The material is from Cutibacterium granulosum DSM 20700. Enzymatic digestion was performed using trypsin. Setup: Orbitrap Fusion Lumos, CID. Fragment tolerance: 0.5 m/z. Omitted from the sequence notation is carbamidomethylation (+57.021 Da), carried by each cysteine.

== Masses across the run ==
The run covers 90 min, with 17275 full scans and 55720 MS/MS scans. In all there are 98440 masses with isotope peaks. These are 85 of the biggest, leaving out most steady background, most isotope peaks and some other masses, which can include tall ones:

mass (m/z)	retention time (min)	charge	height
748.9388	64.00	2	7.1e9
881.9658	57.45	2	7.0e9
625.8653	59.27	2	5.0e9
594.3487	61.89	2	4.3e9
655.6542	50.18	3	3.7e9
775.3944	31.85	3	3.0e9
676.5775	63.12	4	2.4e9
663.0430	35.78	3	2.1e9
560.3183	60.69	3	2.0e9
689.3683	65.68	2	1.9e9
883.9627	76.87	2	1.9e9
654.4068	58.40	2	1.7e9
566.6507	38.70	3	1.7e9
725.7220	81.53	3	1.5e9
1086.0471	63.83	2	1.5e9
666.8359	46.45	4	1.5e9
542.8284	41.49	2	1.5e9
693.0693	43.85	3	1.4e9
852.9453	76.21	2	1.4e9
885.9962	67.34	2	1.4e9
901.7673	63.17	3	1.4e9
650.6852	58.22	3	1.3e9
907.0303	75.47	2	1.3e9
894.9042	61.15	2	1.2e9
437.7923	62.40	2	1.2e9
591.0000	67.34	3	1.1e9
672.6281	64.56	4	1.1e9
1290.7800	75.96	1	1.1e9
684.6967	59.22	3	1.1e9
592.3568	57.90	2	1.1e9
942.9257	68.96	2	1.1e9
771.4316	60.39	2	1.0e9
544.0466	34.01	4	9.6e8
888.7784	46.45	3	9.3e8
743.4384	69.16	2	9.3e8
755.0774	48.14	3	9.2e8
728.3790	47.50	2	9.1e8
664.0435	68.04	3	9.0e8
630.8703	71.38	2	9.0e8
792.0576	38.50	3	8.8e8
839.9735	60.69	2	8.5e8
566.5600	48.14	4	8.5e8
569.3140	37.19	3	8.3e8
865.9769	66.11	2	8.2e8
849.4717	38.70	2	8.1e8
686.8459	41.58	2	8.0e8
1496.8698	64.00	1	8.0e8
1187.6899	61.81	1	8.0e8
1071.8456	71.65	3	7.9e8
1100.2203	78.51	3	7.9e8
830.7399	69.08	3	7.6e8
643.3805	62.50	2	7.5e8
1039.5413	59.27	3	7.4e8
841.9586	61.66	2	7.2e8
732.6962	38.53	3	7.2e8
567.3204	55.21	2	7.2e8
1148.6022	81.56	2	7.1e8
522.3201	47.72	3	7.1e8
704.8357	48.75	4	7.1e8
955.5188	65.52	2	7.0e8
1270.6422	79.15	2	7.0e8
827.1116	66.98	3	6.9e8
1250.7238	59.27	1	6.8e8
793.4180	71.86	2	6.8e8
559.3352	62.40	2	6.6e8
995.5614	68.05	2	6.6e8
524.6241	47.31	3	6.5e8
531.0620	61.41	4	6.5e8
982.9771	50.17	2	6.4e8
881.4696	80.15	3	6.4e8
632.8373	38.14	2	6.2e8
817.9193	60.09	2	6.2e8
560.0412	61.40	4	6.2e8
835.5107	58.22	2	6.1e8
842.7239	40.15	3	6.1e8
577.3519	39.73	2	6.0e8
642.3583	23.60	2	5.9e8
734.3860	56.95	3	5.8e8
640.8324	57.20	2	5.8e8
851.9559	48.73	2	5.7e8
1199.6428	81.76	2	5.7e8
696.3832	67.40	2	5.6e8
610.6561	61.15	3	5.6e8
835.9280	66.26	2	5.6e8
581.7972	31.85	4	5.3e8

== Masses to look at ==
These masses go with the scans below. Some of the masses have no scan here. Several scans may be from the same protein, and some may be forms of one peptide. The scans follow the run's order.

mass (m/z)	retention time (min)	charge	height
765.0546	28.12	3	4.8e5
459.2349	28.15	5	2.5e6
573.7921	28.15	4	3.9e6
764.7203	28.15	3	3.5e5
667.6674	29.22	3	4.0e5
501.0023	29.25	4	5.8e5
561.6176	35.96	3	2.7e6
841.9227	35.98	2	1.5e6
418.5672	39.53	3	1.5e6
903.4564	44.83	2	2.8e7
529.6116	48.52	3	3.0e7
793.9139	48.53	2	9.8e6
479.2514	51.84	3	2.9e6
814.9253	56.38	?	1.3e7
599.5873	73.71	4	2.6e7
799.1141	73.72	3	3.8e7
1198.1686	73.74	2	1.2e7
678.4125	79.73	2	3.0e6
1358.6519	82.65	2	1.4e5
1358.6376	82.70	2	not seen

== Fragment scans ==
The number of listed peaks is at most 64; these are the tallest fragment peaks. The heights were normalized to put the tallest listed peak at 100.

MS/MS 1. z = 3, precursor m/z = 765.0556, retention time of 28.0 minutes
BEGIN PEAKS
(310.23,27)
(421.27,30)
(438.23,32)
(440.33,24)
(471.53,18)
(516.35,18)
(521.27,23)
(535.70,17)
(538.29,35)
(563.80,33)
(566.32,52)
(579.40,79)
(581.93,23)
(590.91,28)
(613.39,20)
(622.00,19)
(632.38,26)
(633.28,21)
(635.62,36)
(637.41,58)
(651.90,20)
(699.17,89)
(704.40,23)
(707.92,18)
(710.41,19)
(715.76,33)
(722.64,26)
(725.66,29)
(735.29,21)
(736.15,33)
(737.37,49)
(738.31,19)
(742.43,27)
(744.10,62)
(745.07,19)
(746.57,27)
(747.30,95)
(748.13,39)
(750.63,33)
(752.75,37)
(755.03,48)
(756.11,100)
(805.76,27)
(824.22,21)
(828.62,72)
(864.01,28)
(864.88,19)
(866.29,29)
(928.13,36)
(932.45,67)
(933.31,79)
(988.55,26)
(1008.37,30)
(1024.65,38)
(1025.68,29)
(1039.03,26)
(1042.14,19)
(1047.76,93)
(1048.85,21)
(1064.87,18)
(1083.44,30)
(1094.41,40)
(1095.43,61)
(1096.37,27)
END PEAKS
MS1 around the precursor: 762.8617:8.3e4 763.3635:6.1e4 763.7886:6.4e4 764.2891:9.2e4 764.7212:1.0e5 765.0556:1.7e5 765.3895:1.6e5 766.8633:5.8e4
Proposed peptides:
* VVTEHAWFAARPSGTEDKYK with an M+1 precursor: 99%
From: Phosphoglucomutase (L860_03985, A0A9X5R1A4)
Assignments:
* 1047.76 = y18(2+)
* 828.62 = y14(2+)
* 932.45 = y16(2+)
* 637.41 = b6
* 566.32 = b5
* 1024.65 = y9
* 928.13 = b17(2+)
* 438.23 = y3
* 1025.68 = y9+i
* 590.91 = y10(2+)
* 864.01 = y15(2+)
* 310.23 = y2
* 746.57 = b14-H2O(2+)
* 521.27 = b9(2+)
* 735.29 = y13(2+)

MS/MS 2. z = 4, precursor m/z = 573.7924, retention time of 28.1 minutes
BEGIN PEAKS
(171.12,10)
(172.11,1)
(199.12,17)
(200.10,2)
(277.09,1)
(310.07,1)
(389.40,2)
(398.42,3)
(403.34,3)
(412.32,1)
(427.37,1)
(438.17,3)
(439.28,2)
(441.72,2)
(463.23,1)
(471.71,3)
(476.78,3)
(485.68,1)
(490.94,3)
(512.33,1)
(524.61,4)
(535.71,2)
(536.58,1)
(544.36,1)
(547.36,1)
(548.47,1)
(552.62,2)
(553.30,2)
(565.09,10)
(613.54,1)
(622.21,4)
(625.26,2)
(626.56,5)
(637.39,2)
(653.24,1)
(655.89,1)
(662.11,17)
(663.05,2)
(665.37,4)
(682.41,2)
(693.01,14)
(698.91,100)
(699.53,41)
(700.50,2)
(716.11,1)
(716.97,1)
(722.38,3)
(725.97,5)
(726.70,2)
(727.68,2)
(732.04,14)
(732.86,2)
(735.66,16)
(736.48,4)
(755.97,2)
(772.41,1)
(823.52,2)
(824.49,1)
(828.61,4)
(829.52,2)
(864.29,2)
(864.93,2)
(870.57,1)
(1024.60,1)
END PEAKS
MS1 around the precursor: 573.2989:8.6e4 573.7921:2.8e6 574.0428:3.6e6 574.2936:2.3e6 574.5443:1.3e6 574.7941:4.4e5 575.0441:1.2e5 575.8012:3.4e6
Proposed peptides:
* VVTEHAWFAARPSGTEDKYK: 99%
From: Phosphoglucomutase (L860_03985, A0A9X5R1A4)
Assignments:
* 698.91 = y18(3+)
* 662.11 = y12(2+)
* 199.12 = b2
* 735.66 = y13(2+)
* 732.04 = y19(3+)
* 171.12 = a2
* 622.21 = y16(3+)
* 828.61 = y14(2+)
* 438.17 = y3
* 823.52 = b7
* 682.41 = y5
* 553.30 = y4
* 441.72 = y12(3+)
* 637.39 = b6
* 864.29 = y15(2+)
* 824.49 = b7+i

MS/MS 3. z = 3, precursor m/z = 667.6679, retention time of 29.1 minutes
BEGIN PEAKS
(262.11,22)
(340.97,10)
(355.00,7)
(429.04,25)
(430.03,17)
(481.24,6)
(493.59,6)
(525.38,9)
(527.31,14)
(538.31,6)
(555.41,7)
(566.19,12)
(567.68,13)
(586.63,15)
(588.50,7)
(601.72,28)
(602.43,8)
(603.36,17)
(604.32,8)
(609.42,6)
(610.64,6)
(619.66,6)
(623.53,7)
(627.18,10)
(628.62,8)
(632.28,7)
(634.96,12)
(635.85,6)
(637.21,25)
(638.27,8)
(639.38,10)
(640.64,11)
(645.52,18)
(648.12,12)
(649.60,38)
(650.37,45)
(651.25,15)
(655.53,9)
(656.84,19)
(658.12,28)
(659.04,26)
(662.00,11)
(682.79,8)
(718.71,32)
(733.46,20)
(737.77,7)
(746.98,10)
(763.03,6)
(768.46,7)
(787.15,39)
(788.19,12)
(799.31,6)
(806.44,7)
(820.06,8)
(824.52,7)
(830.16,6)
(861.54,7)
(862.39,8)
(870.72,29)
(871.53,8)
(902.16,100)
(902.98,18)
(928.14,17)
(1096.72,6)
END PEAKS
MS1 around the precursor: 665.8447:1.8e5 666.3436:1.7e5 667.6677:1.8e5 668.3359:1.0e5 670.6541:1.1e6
Against scan 2, this peptide measures about 291.16 Da lighter. Recurring here: that scan's b6. Shifted by that mass, divided by the ion's charge: scan 2's y4 to 262.11 (y2 here), y14(2+) to 682.79 (y12(2+) here), y15(2+) to 718.71 (y13(2+) here), y18(3+) to 601.72 (y16(3+) here).
Proposed peptides:
* VVTEHAWFAARPSGTEDK: 99%
From: Phosphoglucomutase (L860_03985, A0A9X5R1A4)
Assignments:
* 902.16 = y16(2+)
* 787.15 = y14(2+)
* 718.71 = y13(2+)
* 870.72 = b16(2+)
* 601.72 = y16(3+)
* 637.21 = b6
* 429.04 = b4
* 262.11 = y2
* 733.46 = y7
* 928.14 = b17(2+)
* 566.19 = b5
* 634.96 = b11(2+) or y17(3+)
* 662.00 = precursor-H2O(3+)
* 682.79 = y12(2+)
* 638.27 = b6+i

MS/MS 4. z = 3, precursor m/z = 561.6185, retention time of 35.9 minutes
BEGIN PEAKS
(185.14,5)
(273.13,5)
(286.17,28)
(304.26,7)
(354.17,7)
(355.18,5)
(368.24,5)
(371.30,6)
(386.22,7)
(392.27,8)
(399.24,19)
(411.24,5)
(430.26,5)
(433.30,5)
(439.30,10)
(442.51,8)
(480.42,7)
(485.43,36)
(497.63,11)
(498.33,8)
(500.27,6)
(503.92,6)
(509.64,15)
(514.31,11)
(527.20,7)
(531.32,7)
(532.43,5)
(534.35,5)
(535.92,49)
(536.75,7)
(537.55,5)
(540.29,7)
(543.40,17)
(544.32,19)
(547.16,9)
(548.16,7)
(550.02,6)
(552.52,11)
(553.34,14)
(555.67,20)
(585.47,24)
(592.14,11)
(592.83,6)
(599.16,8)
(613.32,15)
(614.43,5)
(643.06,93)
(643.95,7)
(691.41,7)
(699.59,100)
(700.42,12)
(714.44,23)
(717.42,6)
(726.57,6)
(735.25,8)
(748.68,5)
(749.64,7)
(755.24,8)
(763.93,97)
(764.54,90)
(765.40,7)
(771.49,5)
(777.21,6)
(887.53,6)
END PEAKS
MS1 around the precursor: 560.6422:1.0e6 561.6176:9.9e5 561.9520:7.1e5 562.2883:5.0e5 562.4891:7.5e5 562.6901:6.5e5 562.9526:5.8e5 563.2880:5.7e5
Proposed peptides:
* GVEIDVTGEGEHTIAR: 99%
From: Homoserine kinase (thrB, A0A9X5LUD9)
Assignments:
* 699.59 = y13(2+)
* 763.93 = y14(2+)
* 643.06 = y12(2+)
* 535.92 = y10(2+)
* 485.43 = y9(2+)
* 286.17 = b3
* 585.47 = y11(2+)
* 714.44 = b7
* 555.67 = precursor-H2O(3+)
* 399.24 = b4
* 613.32 = b6
* 509.64 = y14(3+)
* 514.31 = b5
* 392.27 = y7(2+)
* 386.22 = b8(2+)
* 371.30 = a4
* 771.49 = b8
* 614.43 = b6+i

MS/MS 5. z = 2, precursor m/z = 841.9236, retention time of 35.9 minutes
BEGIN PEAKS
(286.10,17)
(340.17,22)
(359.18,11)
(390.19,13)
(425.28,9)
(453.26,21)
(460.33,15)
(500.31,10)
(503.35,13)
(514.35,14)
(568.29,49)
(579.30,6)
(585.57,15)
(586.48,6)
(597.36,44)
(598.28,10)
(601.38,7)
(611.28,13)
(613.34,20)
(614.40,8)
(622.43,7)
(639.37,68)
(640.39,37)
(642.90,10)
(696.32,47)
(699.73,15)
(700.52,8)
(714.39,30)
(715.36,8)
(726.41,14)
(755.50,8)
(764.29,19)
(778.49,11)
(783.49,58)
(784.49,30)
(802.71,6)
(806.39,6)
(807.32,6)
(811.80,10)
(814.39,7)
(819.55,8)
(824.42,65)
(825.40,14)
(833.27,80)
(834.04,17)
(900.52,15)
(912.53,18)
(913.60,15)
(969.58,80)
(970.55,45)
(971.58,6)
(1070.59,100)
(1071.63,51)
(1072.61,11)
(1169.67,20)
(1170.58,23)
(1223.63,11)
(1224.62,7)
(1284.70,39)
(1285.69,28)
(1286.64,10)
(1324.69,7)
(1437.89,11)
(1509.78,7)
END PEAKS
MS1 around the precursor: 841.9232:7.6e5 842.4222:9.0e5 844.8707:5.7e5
The same neutral mass as scan 4, at another charge and at about the same time. The peaks in common include that scan's b3, b5, b6, b7, y11(2+), y12(2+) and y13(2+).
Proposed peptides:
* GVEIDVTGEGEHTIAR: 99%
From: Homoserine kinase (thrB, A0A9X5LUD9)
Assignments:
* 1070.59 = y10
* 833.27 = precursor-H2O(2+)
* 969.58 = y9
* 783.49 = y7
* 1071.63 = y10+i
* 970.55 = y9+i
* 597.36 = y5
* 1284.70 = y12
* 714.39 = b7
* 784.49 = y7+i
* 1285.69 = y12+i
* 613.34 = b6
* 1169.67 = y11
* 912.53 = y8
* 286.10 = b3
* 460.33 = y4
* 900.52 = b9
* 699.73 = y13(2+)
* 585.57 = y11(2+)
* 726.41 = y6
* 514.35 = b5
* 1437.89 = b14
* 359.18 = y3
* 1223.63 = b12
* 598.28 = y5+i
* 642.90 = y12(2+)
* 715.36 = b7+i
* 614.40 = b6+i
* 1509.78 = y14-NH3
* 1224.62 = b12+i
* 1324.69 = b13
* 579.30 = y5-H2O

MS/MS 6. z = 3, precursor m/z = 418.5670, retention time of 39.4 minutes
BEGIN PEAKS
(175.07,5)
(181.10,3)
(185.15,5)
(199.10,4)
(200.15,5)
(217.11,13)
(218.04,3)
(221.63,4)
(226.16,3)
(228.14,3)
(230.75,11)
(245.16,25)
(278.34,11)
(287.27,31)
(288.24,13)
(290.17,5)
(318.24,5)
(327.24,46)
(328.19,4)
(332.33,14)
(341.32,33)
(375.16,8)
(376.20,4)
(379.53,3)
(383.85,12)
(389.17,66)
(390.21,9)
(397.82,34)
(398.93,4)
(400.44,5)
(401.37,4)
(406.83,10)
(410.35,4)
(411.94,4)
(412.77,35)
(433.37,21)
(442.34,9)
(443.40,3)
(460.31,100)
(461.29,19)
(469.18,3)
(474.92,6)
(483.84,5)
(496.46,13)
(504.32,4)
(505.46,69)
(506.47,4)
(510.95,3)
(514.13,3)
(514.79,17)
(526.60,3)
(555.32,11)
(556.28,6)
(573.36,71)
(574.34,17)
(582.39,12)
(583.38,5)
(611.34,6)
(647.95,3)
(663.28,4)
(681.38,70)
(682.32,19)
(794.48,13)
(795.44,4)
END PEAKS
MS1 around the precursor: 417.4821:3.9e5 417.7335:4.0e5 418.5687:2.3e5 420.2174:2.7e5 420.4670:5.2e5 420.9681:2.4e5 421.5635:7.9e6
Proposed peptides:
* DESHLVIATIR: 99%
From: Homoserine kinase (thrB, A0A9X5LUD9)
Assignments:
* 460.31 = y4
* 573.36 = y5
* 681.38 = b6
* 505.46 = y9(2+)
* 389.17 = y3
* 412.77 = precursor-H2O(3+)
* 397.82 = b7(2+)
* 341.32 = b6(2+)
* 287.27 = y5(2+)
* 245.16 = b2
* 433.37 = b8(2+)
* 461.29 = y4+i
* 682.32 = b6+i
* 574.34 = y5+i
* 332.33 = b6-H2O(2+) or b3
* 496.46 = y9-H2O(2+)
* 217.11 = a2
* 288.24 = y2
* 794.48 = b7
* 582.39 = b5
* 230.75 = y4(2+)
* 278.34 = y5-H2O(2+)
* 390.21 = y3+i
* 442.34 = y4-H2O
* 583.38 = b5+i
* 483.84 = b9(2+)
* 795.44 = b7+i
* 469.18 = b4

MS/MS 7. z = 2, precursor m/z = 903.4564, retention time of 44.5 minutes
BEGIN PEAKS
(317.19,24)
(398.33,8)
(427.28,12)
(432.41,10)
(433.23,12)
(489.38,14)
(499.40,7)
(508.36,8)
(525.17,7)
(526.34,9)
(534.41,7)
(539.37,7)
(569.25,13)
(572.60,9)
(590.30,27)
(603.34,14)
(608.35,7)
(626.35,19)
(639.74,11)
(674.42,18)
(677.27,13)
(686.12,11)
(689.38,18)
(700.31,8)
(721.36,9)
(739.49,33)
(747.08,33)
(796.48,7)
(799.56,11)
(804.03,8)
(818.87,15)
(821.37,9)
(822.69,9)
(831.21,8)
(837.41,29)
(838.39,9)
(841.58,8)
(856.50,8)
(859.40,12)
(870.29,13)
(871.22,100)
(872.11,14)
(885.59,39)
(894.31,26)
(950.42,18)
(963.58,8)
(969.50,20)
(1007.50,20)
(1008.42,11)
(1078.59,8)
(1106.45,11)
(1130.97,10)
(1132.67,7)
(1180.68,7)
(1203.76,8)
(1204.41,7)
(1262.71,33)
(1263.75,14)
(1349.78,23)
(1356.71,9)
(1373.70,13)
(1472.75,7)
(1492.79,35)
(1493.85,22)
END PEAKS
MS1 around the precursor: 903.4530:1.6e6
Proposed peptides:
* AVTGQSPSQIYAGIEER: 99%
From: Phosphoglucomutase (L860_03985, A0A9X5R1A4)
Assignments:
* 739.49 = y13(2+)
* 1262.71 = y11
* 837.41 = y7
* 894.31 = precursor-H2O(2+)
* 1349.78 = y12
* 969.50 = b10
* 674.42 = y6
* 950.42 = y8
* 818.87 = y15(2+)
* 603.34 = y5
* 1263.75 = y11+i
* 1373.70 = b14
* 433.23 = y3
* 526.34 = b6-H2O
* 1356.71 = b14-NH3
* 1078.59 = y9
* 700.31 = a8
* 856.50 = b9
* 1203.76 = b12
* 1132.67 = b11

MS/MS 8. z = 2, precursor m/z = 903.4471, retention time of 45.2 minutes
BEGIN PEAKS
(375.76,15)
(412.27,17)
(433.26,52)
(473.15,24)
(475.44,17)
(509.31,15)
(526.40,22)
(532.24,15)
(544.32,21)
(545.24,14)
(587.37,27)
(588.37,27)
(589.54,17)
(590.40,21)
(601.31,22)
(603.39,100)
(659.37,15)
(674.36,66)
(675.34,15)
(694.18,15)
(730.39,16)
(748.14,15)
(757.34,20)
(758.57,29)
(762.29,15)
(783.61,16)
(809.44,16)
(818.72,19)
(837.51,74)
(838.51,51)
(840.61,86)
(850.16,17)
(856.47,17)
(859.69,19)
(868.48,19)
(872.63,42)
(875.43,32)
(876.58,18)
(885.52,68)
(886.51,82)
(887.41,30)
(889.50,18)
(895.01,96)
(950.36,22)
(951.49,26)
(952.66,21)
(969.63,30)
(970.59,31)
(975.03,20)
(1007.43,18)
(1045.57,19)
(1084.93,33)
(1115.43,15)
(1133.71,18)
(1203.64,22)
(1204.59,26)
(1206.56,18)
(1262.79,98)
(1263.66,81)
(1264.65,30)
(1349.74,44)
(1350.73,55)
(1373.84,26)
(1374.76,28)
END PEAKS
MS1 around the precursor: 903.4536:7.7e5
Same precursor as scan 7. Shared peaks include that scan's b14, y3, y5, y6, y7, y11, y12 and y15(2+).
Proposed peptides:
* AVTGQSPSQIYAGIEER: 90%
From: Phosphoglucomutase (L860_03985, A0A9X5R1A4)
Assignments:
* 603.39 = y5
* 1262.79 = y11
* 1263.66 = y11+i
* 837.51 = y7
* 674.36 = y6
* 433.26 = y3
* 838.51 = y7+i
* 1349.74 = y12
* 969.63 = b10
* 1373.84 = b14
* 951.49 = b10-H2O
* 526.40 = b6-H2O
* 1203.64 = b12
* 544.32 = b6
* 818.72 = y15(2+)
* 856.47 = b9
* 675.34 = y6+i

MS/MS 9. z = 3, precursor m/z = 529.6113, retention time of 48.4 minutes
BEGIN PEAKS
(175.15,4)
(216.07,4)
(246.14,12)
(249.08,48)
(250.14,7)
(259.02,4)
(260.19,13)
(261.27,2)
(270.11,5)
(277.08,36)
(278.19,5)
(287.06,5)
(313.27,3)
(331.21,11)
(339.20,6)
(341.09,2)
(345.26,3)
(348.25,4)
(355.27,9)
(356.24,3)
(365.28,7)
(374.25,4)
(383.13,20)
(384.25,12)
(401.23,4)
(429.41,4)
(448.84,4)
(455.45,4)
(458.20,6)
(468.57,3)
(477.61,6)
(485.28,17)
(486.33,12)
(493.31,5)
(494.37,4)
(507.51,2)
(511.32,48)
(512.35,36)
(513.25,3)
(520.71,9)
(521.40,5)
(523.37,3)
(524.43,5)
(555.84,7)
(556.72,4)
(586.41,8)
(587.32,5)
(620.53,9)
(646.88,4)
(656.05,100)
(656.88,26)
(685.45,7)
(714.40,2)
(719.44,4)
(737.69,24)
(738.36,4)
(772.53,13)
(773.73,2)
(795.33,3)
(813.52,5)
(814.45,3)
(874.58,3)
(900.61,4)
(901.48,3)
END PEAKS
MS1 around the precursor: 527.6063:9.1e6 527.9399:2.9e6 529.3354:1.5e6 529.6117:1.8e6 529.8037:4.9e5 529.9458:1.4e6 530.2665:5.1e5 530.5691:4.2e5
Proposed peptides:
* IYAESLIDADHLAR: 99%
From: Phosphoglucomutase (L860_03985, A0A9X5R1A4)
Assignments:
* 656.05 = y12(2+)
* 249.08 = a2
* 277.08 = b2
* 737.69 = y13(2+)
* 772.53 = b7-H2O
* 246.14 = y2
* 620.53 = y11(2+)
* 555.84 = y10(2+)
* 175.15 = y1
* 348.25 = b3
* 773.73 = b7-H2O+i

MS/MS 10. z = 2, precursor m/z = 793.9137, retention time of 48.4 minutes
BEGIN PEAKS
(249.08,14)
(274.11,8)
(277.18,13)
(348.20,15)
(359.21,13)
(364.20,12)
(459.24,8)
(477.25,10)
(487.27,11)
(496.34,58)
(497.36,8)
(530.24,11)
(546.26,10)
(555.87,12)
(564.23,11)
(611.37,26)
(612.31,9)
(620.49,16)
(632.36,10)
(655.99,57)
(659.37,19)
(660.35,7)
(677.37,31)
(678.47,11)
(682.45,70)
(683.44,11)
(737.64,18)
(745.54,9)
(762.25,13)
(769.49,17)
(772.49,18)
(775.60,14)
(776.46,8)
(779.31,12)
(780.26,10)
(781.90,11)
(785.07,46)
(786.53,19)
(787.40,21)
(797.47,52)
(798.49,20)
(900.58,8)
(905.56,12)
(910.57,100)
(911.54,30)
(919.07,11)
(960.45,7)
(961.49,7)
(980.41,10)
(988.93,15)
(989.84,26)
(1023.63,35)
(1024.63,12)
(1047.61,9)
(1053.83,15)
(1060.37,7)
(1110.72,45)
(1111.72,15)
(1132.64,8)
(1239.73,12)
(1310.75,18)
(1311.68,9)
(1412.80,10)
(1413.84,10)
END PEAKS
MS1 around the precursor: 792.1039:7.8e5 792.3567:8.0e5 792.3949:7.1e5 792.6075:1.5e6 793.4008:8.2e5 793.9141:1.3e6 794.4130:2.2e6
Same neutral mass as scan 9, at another charge and at about the same time. The peaks in common include scan 9's b2, b3, y10(2+), y11(2+), y12(2+) and y13(2+).
Proposed peptides:
* IYAESLIDADHLAR: 99%
From: Phosphoglucomutase (L860_03985, A0A9X5R1A4)
Assignments:
* 910.57 = y8
* 682.45 = y6
* 496.34 = y4
* 655.99 = y12(2+)
* 797.47 = y7
* 785.07 = precursor-H2O(2+)
* 1110.72 = y10
* 1023.63 = y9
* 677.37 = b6
* 911.54 = y8+i
* 611.37 = y5
* 798.49 = y7+i
* 659.37 = b6-H2O
* 1310.75 = y12
* 737.64 = y13(2+)
* 772.49 = b7-H2O
* 620.49 = y11(2+)
* 348.20 = b3
* 1111.72 = y10+i
* 359.21 = y3
* 277.18 = b2
* 905.56 = b8
* 1024.63 = y9+i
* 555.87 = y10(2+)
* 1239.73 = y11
* 678.47 = b6+i
* 564.23 = b5
* 683.44 = y6+i
* 546.26 = b5-H2O
* 1413.84 = b13+i
* 477.25 = b4
* 1412.80 = b13
* 612.31 = y5+i
* 1311.68 = y12+i
* 459.24 = b4-H2O
* 497.36 = y4+i

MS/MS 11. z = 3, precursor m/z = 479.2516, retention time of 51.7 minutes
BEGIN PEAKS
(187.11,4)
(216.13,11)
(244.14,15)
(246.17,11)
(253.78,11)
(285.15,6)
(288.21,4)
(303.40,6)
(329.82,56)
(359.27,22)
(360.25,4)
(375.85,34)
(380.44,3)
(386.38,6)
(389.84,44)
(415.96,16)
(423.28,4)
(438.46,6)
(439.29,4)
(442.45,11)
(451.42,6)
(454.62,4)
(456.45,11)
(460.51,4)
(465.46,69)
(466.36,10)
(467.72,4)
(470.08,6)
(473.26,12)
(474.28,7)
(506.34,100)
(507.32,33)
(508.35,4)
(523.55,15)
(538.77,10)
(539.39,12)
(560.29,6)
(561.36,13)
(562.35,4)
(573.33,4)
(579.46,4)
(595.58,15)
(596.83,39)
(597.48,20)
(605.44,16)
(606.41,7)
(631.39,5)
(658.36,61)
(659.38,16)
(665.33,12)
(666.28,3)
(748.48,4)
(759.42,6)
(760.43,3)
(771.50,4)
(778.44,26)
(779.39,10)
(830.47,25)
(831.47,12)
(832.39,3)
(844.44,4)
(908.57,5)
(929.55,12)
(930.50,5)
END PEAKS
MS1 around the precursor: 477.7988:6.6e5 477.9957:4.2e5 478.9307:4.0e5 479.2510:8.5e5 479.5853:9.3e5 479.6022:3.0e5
Proposed peptides:
* GWFHHLPSWLR: 99%
From: Tat (Twin-arginine translocation) pathway signal sequence (H641_06313, U1EX12)
Assignments:
* 658.36 = y5
* 329.82 = y5(2+)
* 389.84 = b6(2+)
* 596.83 = y9(2+)
* 778.44 = b6
* 659.38 = y5+i
* 244.14 = b2
* 523.55 = y8(2+)
* 561.36 = y4
* 665.33 = b5
* 216.13 = a2
* 779.39 = b6+i
* 438.46 = b7(2+)
* 386.38 = y6(2+)
* 631.39 = b10(2+)
* 908.57 = y7
* 562.35 = y4+i
* 771.50 = y6
* 288.21 = y2
* 666.28 = b5+i

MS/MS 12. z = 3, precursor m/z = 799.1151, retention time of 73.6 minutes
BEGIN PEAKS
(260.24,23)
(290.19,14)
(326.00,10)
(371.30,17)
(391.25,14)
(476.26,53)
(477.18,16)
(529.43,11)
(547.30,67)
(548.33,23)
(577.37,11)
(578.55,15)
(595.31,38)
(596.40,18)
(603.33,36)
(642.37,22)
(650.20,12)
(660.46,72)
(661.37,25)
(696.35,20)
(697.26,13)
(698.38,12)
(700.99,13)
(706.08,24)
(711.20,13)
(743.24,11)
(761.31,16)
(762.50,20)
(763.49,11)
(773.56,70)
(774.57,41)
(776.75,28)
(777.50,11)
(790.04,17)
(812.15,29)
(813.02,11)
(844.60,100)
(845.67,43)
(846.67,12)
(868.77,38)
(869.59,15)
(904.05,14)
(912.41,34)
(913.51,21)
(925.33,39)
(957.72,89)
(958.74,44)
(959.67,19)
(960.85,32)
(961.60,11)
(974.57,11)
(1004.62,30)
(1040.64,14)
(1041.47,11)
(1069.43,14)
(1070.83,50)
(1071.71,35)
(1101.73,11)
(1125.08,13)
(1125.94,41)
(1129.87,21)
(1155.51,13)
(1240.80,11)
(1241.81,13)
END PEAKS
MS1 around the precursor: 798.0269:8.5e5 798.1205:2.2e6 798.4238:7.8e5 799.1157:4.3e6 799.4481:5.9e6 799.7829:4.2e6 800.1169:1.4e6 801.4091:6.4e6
Proposed peptides:
* HGLTWTTDKDGILLALLASEIK: 99%
From: Phosphoglucomutase (L860_03985, A0A9X5R1A4)
Assignments:
* 844.60 = y8
* 957.72 = y9
* 660.46 = y6
* 773.56 = y7
* 547.30 = y5
* 476.26 = y4
* 1070.83 = y10
* 958.74 = y9+i
* 845.67 = y8+i
* 774.57 = y7+i
* 925.33 = b17(2+)
* 868.77 = b16(2+)
* 595.31 = b5
* 1071.71 = y10+i
* 912.41 = b8
* 960.85 = b18(2+)
* 812.15 = b15(2+)
* 776.75 = b14(2+)
* 661.37 = y6+i
* 260.24 = y2
* 548.33 = y5+i
* 913.51 = b8+i
* 1129.87 = y21(2+)
* 696.35 = b6
* 596.40 = b5+i
* 371.30 = y3-H2O
* 477.18 = y4+i
* 578.55 = b10(2+)
* 1040.64 = b9
* 290.19 = b3-H2O
* 391.25 = b4-H2O
* 1125.08 = b21(2+)
* 1155.51 = b10
* 577.37 = b5-H2O
* 1041.47 = b9+i
* 1240.80 = y12

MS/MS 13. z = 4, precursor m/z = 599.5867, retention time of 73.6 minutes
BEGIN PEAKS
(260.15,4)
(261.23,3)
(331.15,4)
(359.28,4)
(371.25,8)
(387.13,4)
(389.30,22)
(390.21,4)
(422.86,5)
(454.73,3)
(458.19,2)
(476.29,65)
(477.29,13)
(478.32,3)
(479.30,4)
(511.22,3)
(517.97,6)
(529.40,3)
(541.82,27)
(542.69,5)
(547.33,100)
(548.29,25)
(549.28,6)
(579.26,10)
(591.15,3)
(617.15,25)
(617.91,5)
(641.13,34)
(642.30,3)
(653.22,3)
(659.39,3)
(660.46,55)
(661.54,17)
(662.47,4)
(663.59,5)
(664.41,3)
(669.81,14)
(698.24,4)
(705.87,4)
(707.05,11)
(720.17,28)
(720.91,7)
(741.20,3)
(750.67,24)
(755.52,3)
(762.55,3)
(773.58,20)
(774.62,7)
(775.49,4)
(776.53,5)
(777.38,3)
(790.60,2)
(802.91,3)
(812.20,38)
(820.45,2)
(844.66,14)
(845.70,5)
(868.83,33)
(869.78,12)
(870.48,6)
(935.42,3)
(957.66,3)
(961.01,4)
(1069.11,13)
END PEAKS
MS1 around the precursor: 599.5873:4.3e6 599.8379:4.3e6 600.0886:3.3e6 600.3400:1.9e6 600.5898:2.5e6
The same neutral mass as scan 12, at another charge and at about the same time. The peaks in common include scan 12's b16(2+), y2, y4, y5, y6, y7, y8 and y9.
Proposed peptides:
* HGLTWTTDKDGILLALLASEIK: 90%
From: Phosphoglucomutase (L860_03985, A0A9X5R1A4)
Assignments:
* 547.33 = y5
* 476.29 = y4
* 660.46 = y6
* 812.20 = b15(2+)
* 641.13 = b18(3+)
* 868.83 = b16(2+)
* 720.17 = b13(2+)
* 541.82 = b15(3+)
* 617.15 = b17(3+)
* 548.29 = y5+i
* 750.67 = b21(3+)
* 389.30 = y3
* 773.58 = y7
* 661.54 = y6+i
* 844.66 = y8
* 477.29 = y4+i
* 371.25 = y3-H2O
* 774.62 = y7+i
* 422.86 = y8(2+)
* 776.53 = b14(2+)
* 845.70 = y8+i
* 390.21 = y3+i
* 260.15 = y2
* 957.66 = y9
* 755.52 = y7-H2O
* 529.40 = y5-H2O

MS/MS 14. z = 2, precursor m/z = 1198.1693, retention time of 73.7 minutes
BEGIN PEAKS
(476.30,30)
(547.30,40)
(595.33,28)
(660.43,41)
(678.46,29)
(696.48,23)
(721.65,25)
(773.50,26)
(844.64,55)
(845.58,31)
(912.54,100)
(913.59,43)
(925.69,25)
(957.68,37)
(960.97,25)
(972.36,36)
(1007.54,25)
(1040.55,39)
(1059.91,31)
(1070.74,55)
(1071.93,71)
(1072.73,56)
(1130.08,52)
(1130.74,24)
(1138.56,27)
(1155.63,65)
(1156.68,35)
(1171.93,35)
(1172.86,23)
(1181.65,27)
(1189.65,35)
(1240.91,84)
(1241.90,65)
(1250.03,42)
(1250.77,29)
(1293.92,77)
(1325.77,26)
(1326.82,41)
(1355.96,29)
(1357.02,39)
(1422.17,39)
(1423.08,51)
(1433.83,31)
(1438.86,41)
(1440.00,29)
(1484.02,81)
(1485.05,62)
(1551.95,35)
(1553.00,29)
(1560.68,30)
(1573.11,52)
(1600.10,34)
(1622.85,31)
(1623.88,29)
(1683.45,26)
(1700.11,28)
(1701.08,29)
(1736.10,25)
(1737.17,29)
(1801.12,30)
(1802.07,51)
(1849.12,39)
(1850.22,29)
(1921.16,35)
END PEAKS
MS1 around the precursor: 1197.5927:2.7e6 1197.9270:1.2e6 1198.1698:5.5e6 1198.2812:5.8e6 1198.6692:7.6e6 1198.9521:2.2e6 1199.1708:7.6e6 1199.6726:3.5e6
Same neutral mass as scan 12, in a different charge state and at about the same time. Recurring here: scan 12's y5, y6, y7, y8, y9, y10, y12 and y21(2+).
Proposed peptides:
* HGLTWTTDKDGILLALLASEIK: 99%
From: Phosphoglucomutase (L860_03985, A0A9X5R1A4)
Assignments:
* 912.54 = b8
* 1240.91 = y12
* 1484.02 = y14
* 1155.63 = b10
* 1241.90 = y12+i
* 1485.05 = y14+i
* 1070.74 = y10
* 844.64 = y8
* 1130.08 = y21(2+)
* 913.59 = b8+i
* 1438.86 = b13
* 660.43 = y6
* 547.30 = y5
* 1849.12 = b17
* 1040.55 = b9
* 957.68 = y9
* 1156.68 = b10+i
* 1551.95 = b14
* 1622.85 = b15
* 845.58 = y8+i
* 476.30 = y4
* 1801.12 = y17
* 1440.00 = b13+i
* 1737.17 = b16+i
* 1623.88 = b15+i
* 1701.08 = y16+i
* 678.46 = b6-H2O
* 1355.96 = y13
* 1850.22 = b17+i
* 1553.00 = b14+i
* 595.33 = b5
* 1700.11 = y16
* 1138.56 = b10-NH3
* 1325.77 = b12
* 773.50 = y7
* 1736.10 = b16
* 696.48 = b6

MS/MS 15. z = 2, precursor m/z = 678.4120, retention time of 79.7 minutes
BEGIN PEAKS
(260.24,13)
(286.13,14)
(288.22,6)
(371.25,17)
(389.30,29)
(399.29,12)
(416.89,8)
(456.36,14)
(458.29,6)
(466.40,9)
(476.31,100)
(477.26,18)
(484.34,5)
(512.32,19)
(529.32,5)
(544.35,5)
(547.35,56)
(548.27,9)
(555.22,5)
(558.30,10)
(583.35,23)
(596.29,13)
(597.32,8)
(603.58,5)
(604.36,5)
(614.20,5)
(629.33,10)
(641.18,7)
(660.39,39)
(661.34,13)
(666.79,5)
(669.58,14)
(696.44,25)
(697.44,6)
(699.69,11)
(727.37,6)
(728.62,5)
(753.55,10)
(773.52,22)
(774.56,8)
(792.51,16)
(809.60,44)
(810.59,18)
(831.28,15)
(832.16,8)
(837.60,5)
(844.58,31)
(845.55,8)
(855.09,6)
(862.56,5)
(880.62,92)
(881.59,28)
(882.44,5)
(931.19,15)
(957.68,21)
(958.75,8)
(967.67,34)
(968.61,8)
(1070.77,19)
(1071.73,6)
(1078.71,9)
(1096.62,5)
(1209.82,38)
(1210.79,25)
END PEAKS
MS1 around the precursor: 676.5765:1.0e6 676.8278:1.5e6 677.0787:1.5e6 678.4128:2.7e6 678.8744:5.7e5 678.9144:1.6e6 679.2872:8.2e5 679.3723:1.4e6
Compared with scan 13, the neutral mass is about 1039.51 Da lighter. Recurring here: scan 13's y2, y3, y4, y5, y6, y7, y8 and y9.
Proposed peptides:
* DGILLALLASEIK: 99%
From: Phosphoglucomutase (L860_03985, A0A9X5R1A4)
Assignments:
* 476.31 = y4
* 880.62 = b9
* 547.35 = y5
* 809.60 = b8
* 660.39 = y6
* 1209.82 = b12
* 967.67 = b10
* 844.58 = y8
* 389.30 = y3
* 881.59 = b9+i
* 696.44 = b7
* 1210.79 = b12+i
* 583.35 = b6
* 773.52 = y7
* 957.68 = y9
* 1070.77 = y10
* 512.32 = b5
* 477.26 = y4+i
* 810.59 = b8+i
* 371.25 = a4 or y3-H2O
* 669.58 = precursor-H2O(2+)
* 286.13 = b3
* 661.34 = y6+i
* 260.24 = y2
* 399.29 = b4
* 548.27 = y5+i
* 1078.71 = b11-H2O
* 958.75 = y9+i
* 968.61 = b10+i
* 845.55 = y8+i
* 774.56 = y7+i
* 458.29 = y4-H2O
* 1071.73 = y10+i
* 697.44 = b7+i
* 1096.62 = b11
* 484.34 = a5
* 862.56 = b9-H2O
* 529.32 = y5-H2O

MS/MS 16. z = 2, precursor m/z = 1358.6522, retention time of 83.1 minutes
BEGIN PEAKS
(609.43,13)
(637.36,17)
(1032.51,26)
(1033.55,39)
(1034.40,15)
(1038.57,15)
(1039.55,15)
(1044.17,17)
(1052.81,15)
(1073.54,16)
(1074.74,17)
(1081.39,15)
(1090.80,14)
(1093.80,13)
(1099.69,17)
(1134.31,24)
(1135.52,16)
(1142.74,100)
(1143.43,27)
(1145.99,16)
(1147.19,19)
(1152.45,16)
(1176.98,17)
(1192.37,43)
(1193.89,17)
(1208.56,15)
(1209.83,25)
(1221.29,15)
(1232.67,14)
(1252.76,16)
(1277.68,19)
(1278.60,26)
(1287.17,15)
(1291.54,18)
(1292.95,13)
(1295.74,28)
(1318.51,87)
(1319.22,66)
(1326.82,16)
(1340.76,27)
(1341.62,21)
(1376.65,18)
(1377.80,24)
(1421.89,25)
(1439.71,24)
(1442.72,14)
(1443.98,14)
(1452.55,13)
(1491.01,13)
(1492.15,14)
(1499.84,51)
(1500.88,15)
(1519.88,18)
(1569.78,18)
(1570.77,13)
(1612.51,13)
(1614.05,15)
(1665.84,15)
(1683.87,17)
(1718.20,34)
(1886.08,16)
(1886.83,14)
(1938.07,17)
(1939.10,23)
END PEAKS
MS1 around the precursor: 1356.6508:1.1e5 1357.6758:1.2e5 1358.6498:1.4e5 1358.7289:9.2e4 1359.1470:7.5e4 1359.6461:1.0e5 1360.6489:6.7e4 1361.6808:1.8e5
Proposed peptides:
* WFVPGLMSGELGFGGEESAGASFLDR: 90%
From: Phosphoglucomutase (L860_03985, A0A9X5R1A4)
Assignments:
* 1142.74 = y23(2+)
* 1499.84 = y15
* 1192.37 = y24(2+)
* 1295.74 = y13
* 1278.60 = y13-NH3
* 1421.89 = b13
* 1277.68 = y13-H2O
* 637.36 = y5
* 1886.08 = y19
* 1500.88 = y15+i
* 1052.81 = y10
* 1442.72 = y14

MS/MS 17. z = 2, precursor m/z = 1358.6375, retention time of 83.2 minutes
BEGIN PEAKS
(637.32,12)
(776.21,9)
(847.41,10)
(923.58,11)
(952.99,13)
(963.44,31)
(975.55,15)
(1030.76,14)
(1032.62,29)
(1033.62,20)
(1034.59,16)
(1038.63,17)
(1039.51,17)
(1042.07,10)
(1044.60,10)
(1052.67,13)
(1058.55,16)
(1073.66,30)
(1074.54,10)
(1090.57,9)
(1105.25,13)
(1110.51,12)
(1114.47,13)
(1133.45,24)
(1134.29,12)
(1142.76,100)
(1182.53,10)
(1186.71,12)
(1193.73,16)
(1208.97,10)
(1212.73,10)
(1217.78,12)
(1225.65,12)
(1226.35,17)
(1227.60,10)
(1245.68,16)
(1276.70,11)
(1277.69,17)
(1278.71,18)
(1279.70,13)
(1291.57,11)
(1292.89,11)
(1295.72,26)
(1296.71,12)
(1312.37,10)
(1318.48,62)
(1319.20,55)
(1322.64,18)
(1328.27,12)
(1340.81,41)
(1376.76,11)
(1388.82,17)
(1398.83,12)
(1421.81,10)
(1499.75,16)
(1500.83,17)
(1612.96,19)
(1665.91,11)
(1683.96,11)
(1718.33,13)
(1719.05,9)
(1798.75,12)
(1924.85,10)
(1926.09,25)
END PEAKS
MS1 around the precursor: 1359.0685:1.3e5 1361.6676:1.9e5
Same precursor as scan 16 and at about the same time. Shared peaks include scan 16's b13, y5, y10, y13, y15 and y23(2+).
Proposed peptides:
* WFVPGLMSGELGFGGEESAGASFLDR: 90%
From: Phosphoglucomutase (L860_03985, A0A9X5R1A4)
Assignments:
* 1142.76 = y23(2+)
* 1295.72 = y13
* 1612.96 = y16
* 1278.71 = y13-NH3
* 1277.69 = y13-H2O
* 1500.83 = y15+i
* 1499.75 = y15
* 975.55 = b9
* 1052.67 = y10
* 1279.70 = y13-NH3+i
* 1217.78 = b11
* 637.32 = y5
* 1798.75 = y18
* 1296.71 = y13+i
* 923.58 = y9
* 1421.81 = b13

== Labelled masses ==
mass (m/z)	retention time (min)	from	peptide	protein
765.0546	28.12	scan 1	VVTEHAWFAARPSGTEDKYK with an M+1 precursor	Phosphoglucomutase (A0A9X5R1A4)
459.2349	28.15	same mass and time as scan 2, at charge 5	VVTEHAWFAARPSGTEDKYK	Phosphoglucomutase (A0A9X5R1A4)
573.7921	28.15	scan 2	VVTEHAWFAARPSGTEDKYK	Phosphoglucomutase (A0A9X5R1A4)
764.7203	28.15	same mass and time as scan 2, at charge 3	VVTEHAWFAARPSGTEDKYK	Phosphoglucomutase (A0A9X5R1A4)
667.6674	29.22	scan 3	VVTEHAWFAARPSGTEDK	Phosphoglucomutase (A0A9X5R1A4)
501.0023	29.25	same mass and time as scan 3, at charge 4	VVTEHAWFAARPSGTEDK	Phosphoglucomutase (A0A9X5R1A4)
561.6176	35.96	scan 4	GVEIDVTGEGEHTIAR	thrB
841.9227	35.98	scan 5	GVEIDVTGEGEHTIAR	thrB
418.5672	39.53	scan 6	DESHLVIATIR	thrB
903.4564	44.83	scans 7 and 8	AVTGQSPSQIYAGIEER	Phosphoglucomutase (A0A9X5R1A4)
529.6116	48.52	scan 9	IYAESLIDADHLAR	Phosphoglucomutase (A0A9X5R1A4)
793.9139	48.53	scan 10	IYAESLIDADHLAR	Phosphoglucomutase (A0A9X5R1A4)
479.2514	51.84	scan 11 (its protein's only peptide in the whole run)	GWFHHLPSWLR	Tat (Twin-arginine translocation) pathway signal sequence (U1EX12) (rests on one peptide)
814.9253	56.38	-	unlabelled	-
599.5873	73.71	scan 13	HGLTWTTDKDGILLALLASEIK	Phosphoglucomutase (A0A9X5R1A4)
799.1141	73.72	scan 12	HGLTWTTDKDGILLALLASEIK	Phosphoglucomutase (A0A9X5R1A4)
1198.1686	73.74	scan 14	HGLTWTTDKDGILLALLASEIK	Phosphoglucomutase (A0A9X5R1A4)
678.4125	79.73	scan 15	DGILLALLASEIK	Phosphoglucomutase (A0A9X5R1A4)
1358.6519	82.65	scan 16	WFVPGLMSGELGFGGEESAGASFLDR	Phosphoglucomutase (A0A9X5R1A4)
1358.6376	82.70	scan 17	WFVPGLMSGELGFGGEESAGASFLDR	Phosphoglucomutase (A0A9X5R1A4)

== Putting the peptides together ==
- Scans 1, 2, 3, 7, 8, 9, 10, 12, 13, 14, 15, 16 and 17: 7 peptides of Phosphoglucomutase (L860_03985, A0A9X5R1A4). These scans cover residues 373-437 and 495-528 of its 542 residues.
- Scans 4, 5 and 6: 2 peptides of Homoserine kinase (thrB, A0A9X5LUD9). These scans cover residues 48-74 of its 324 residues.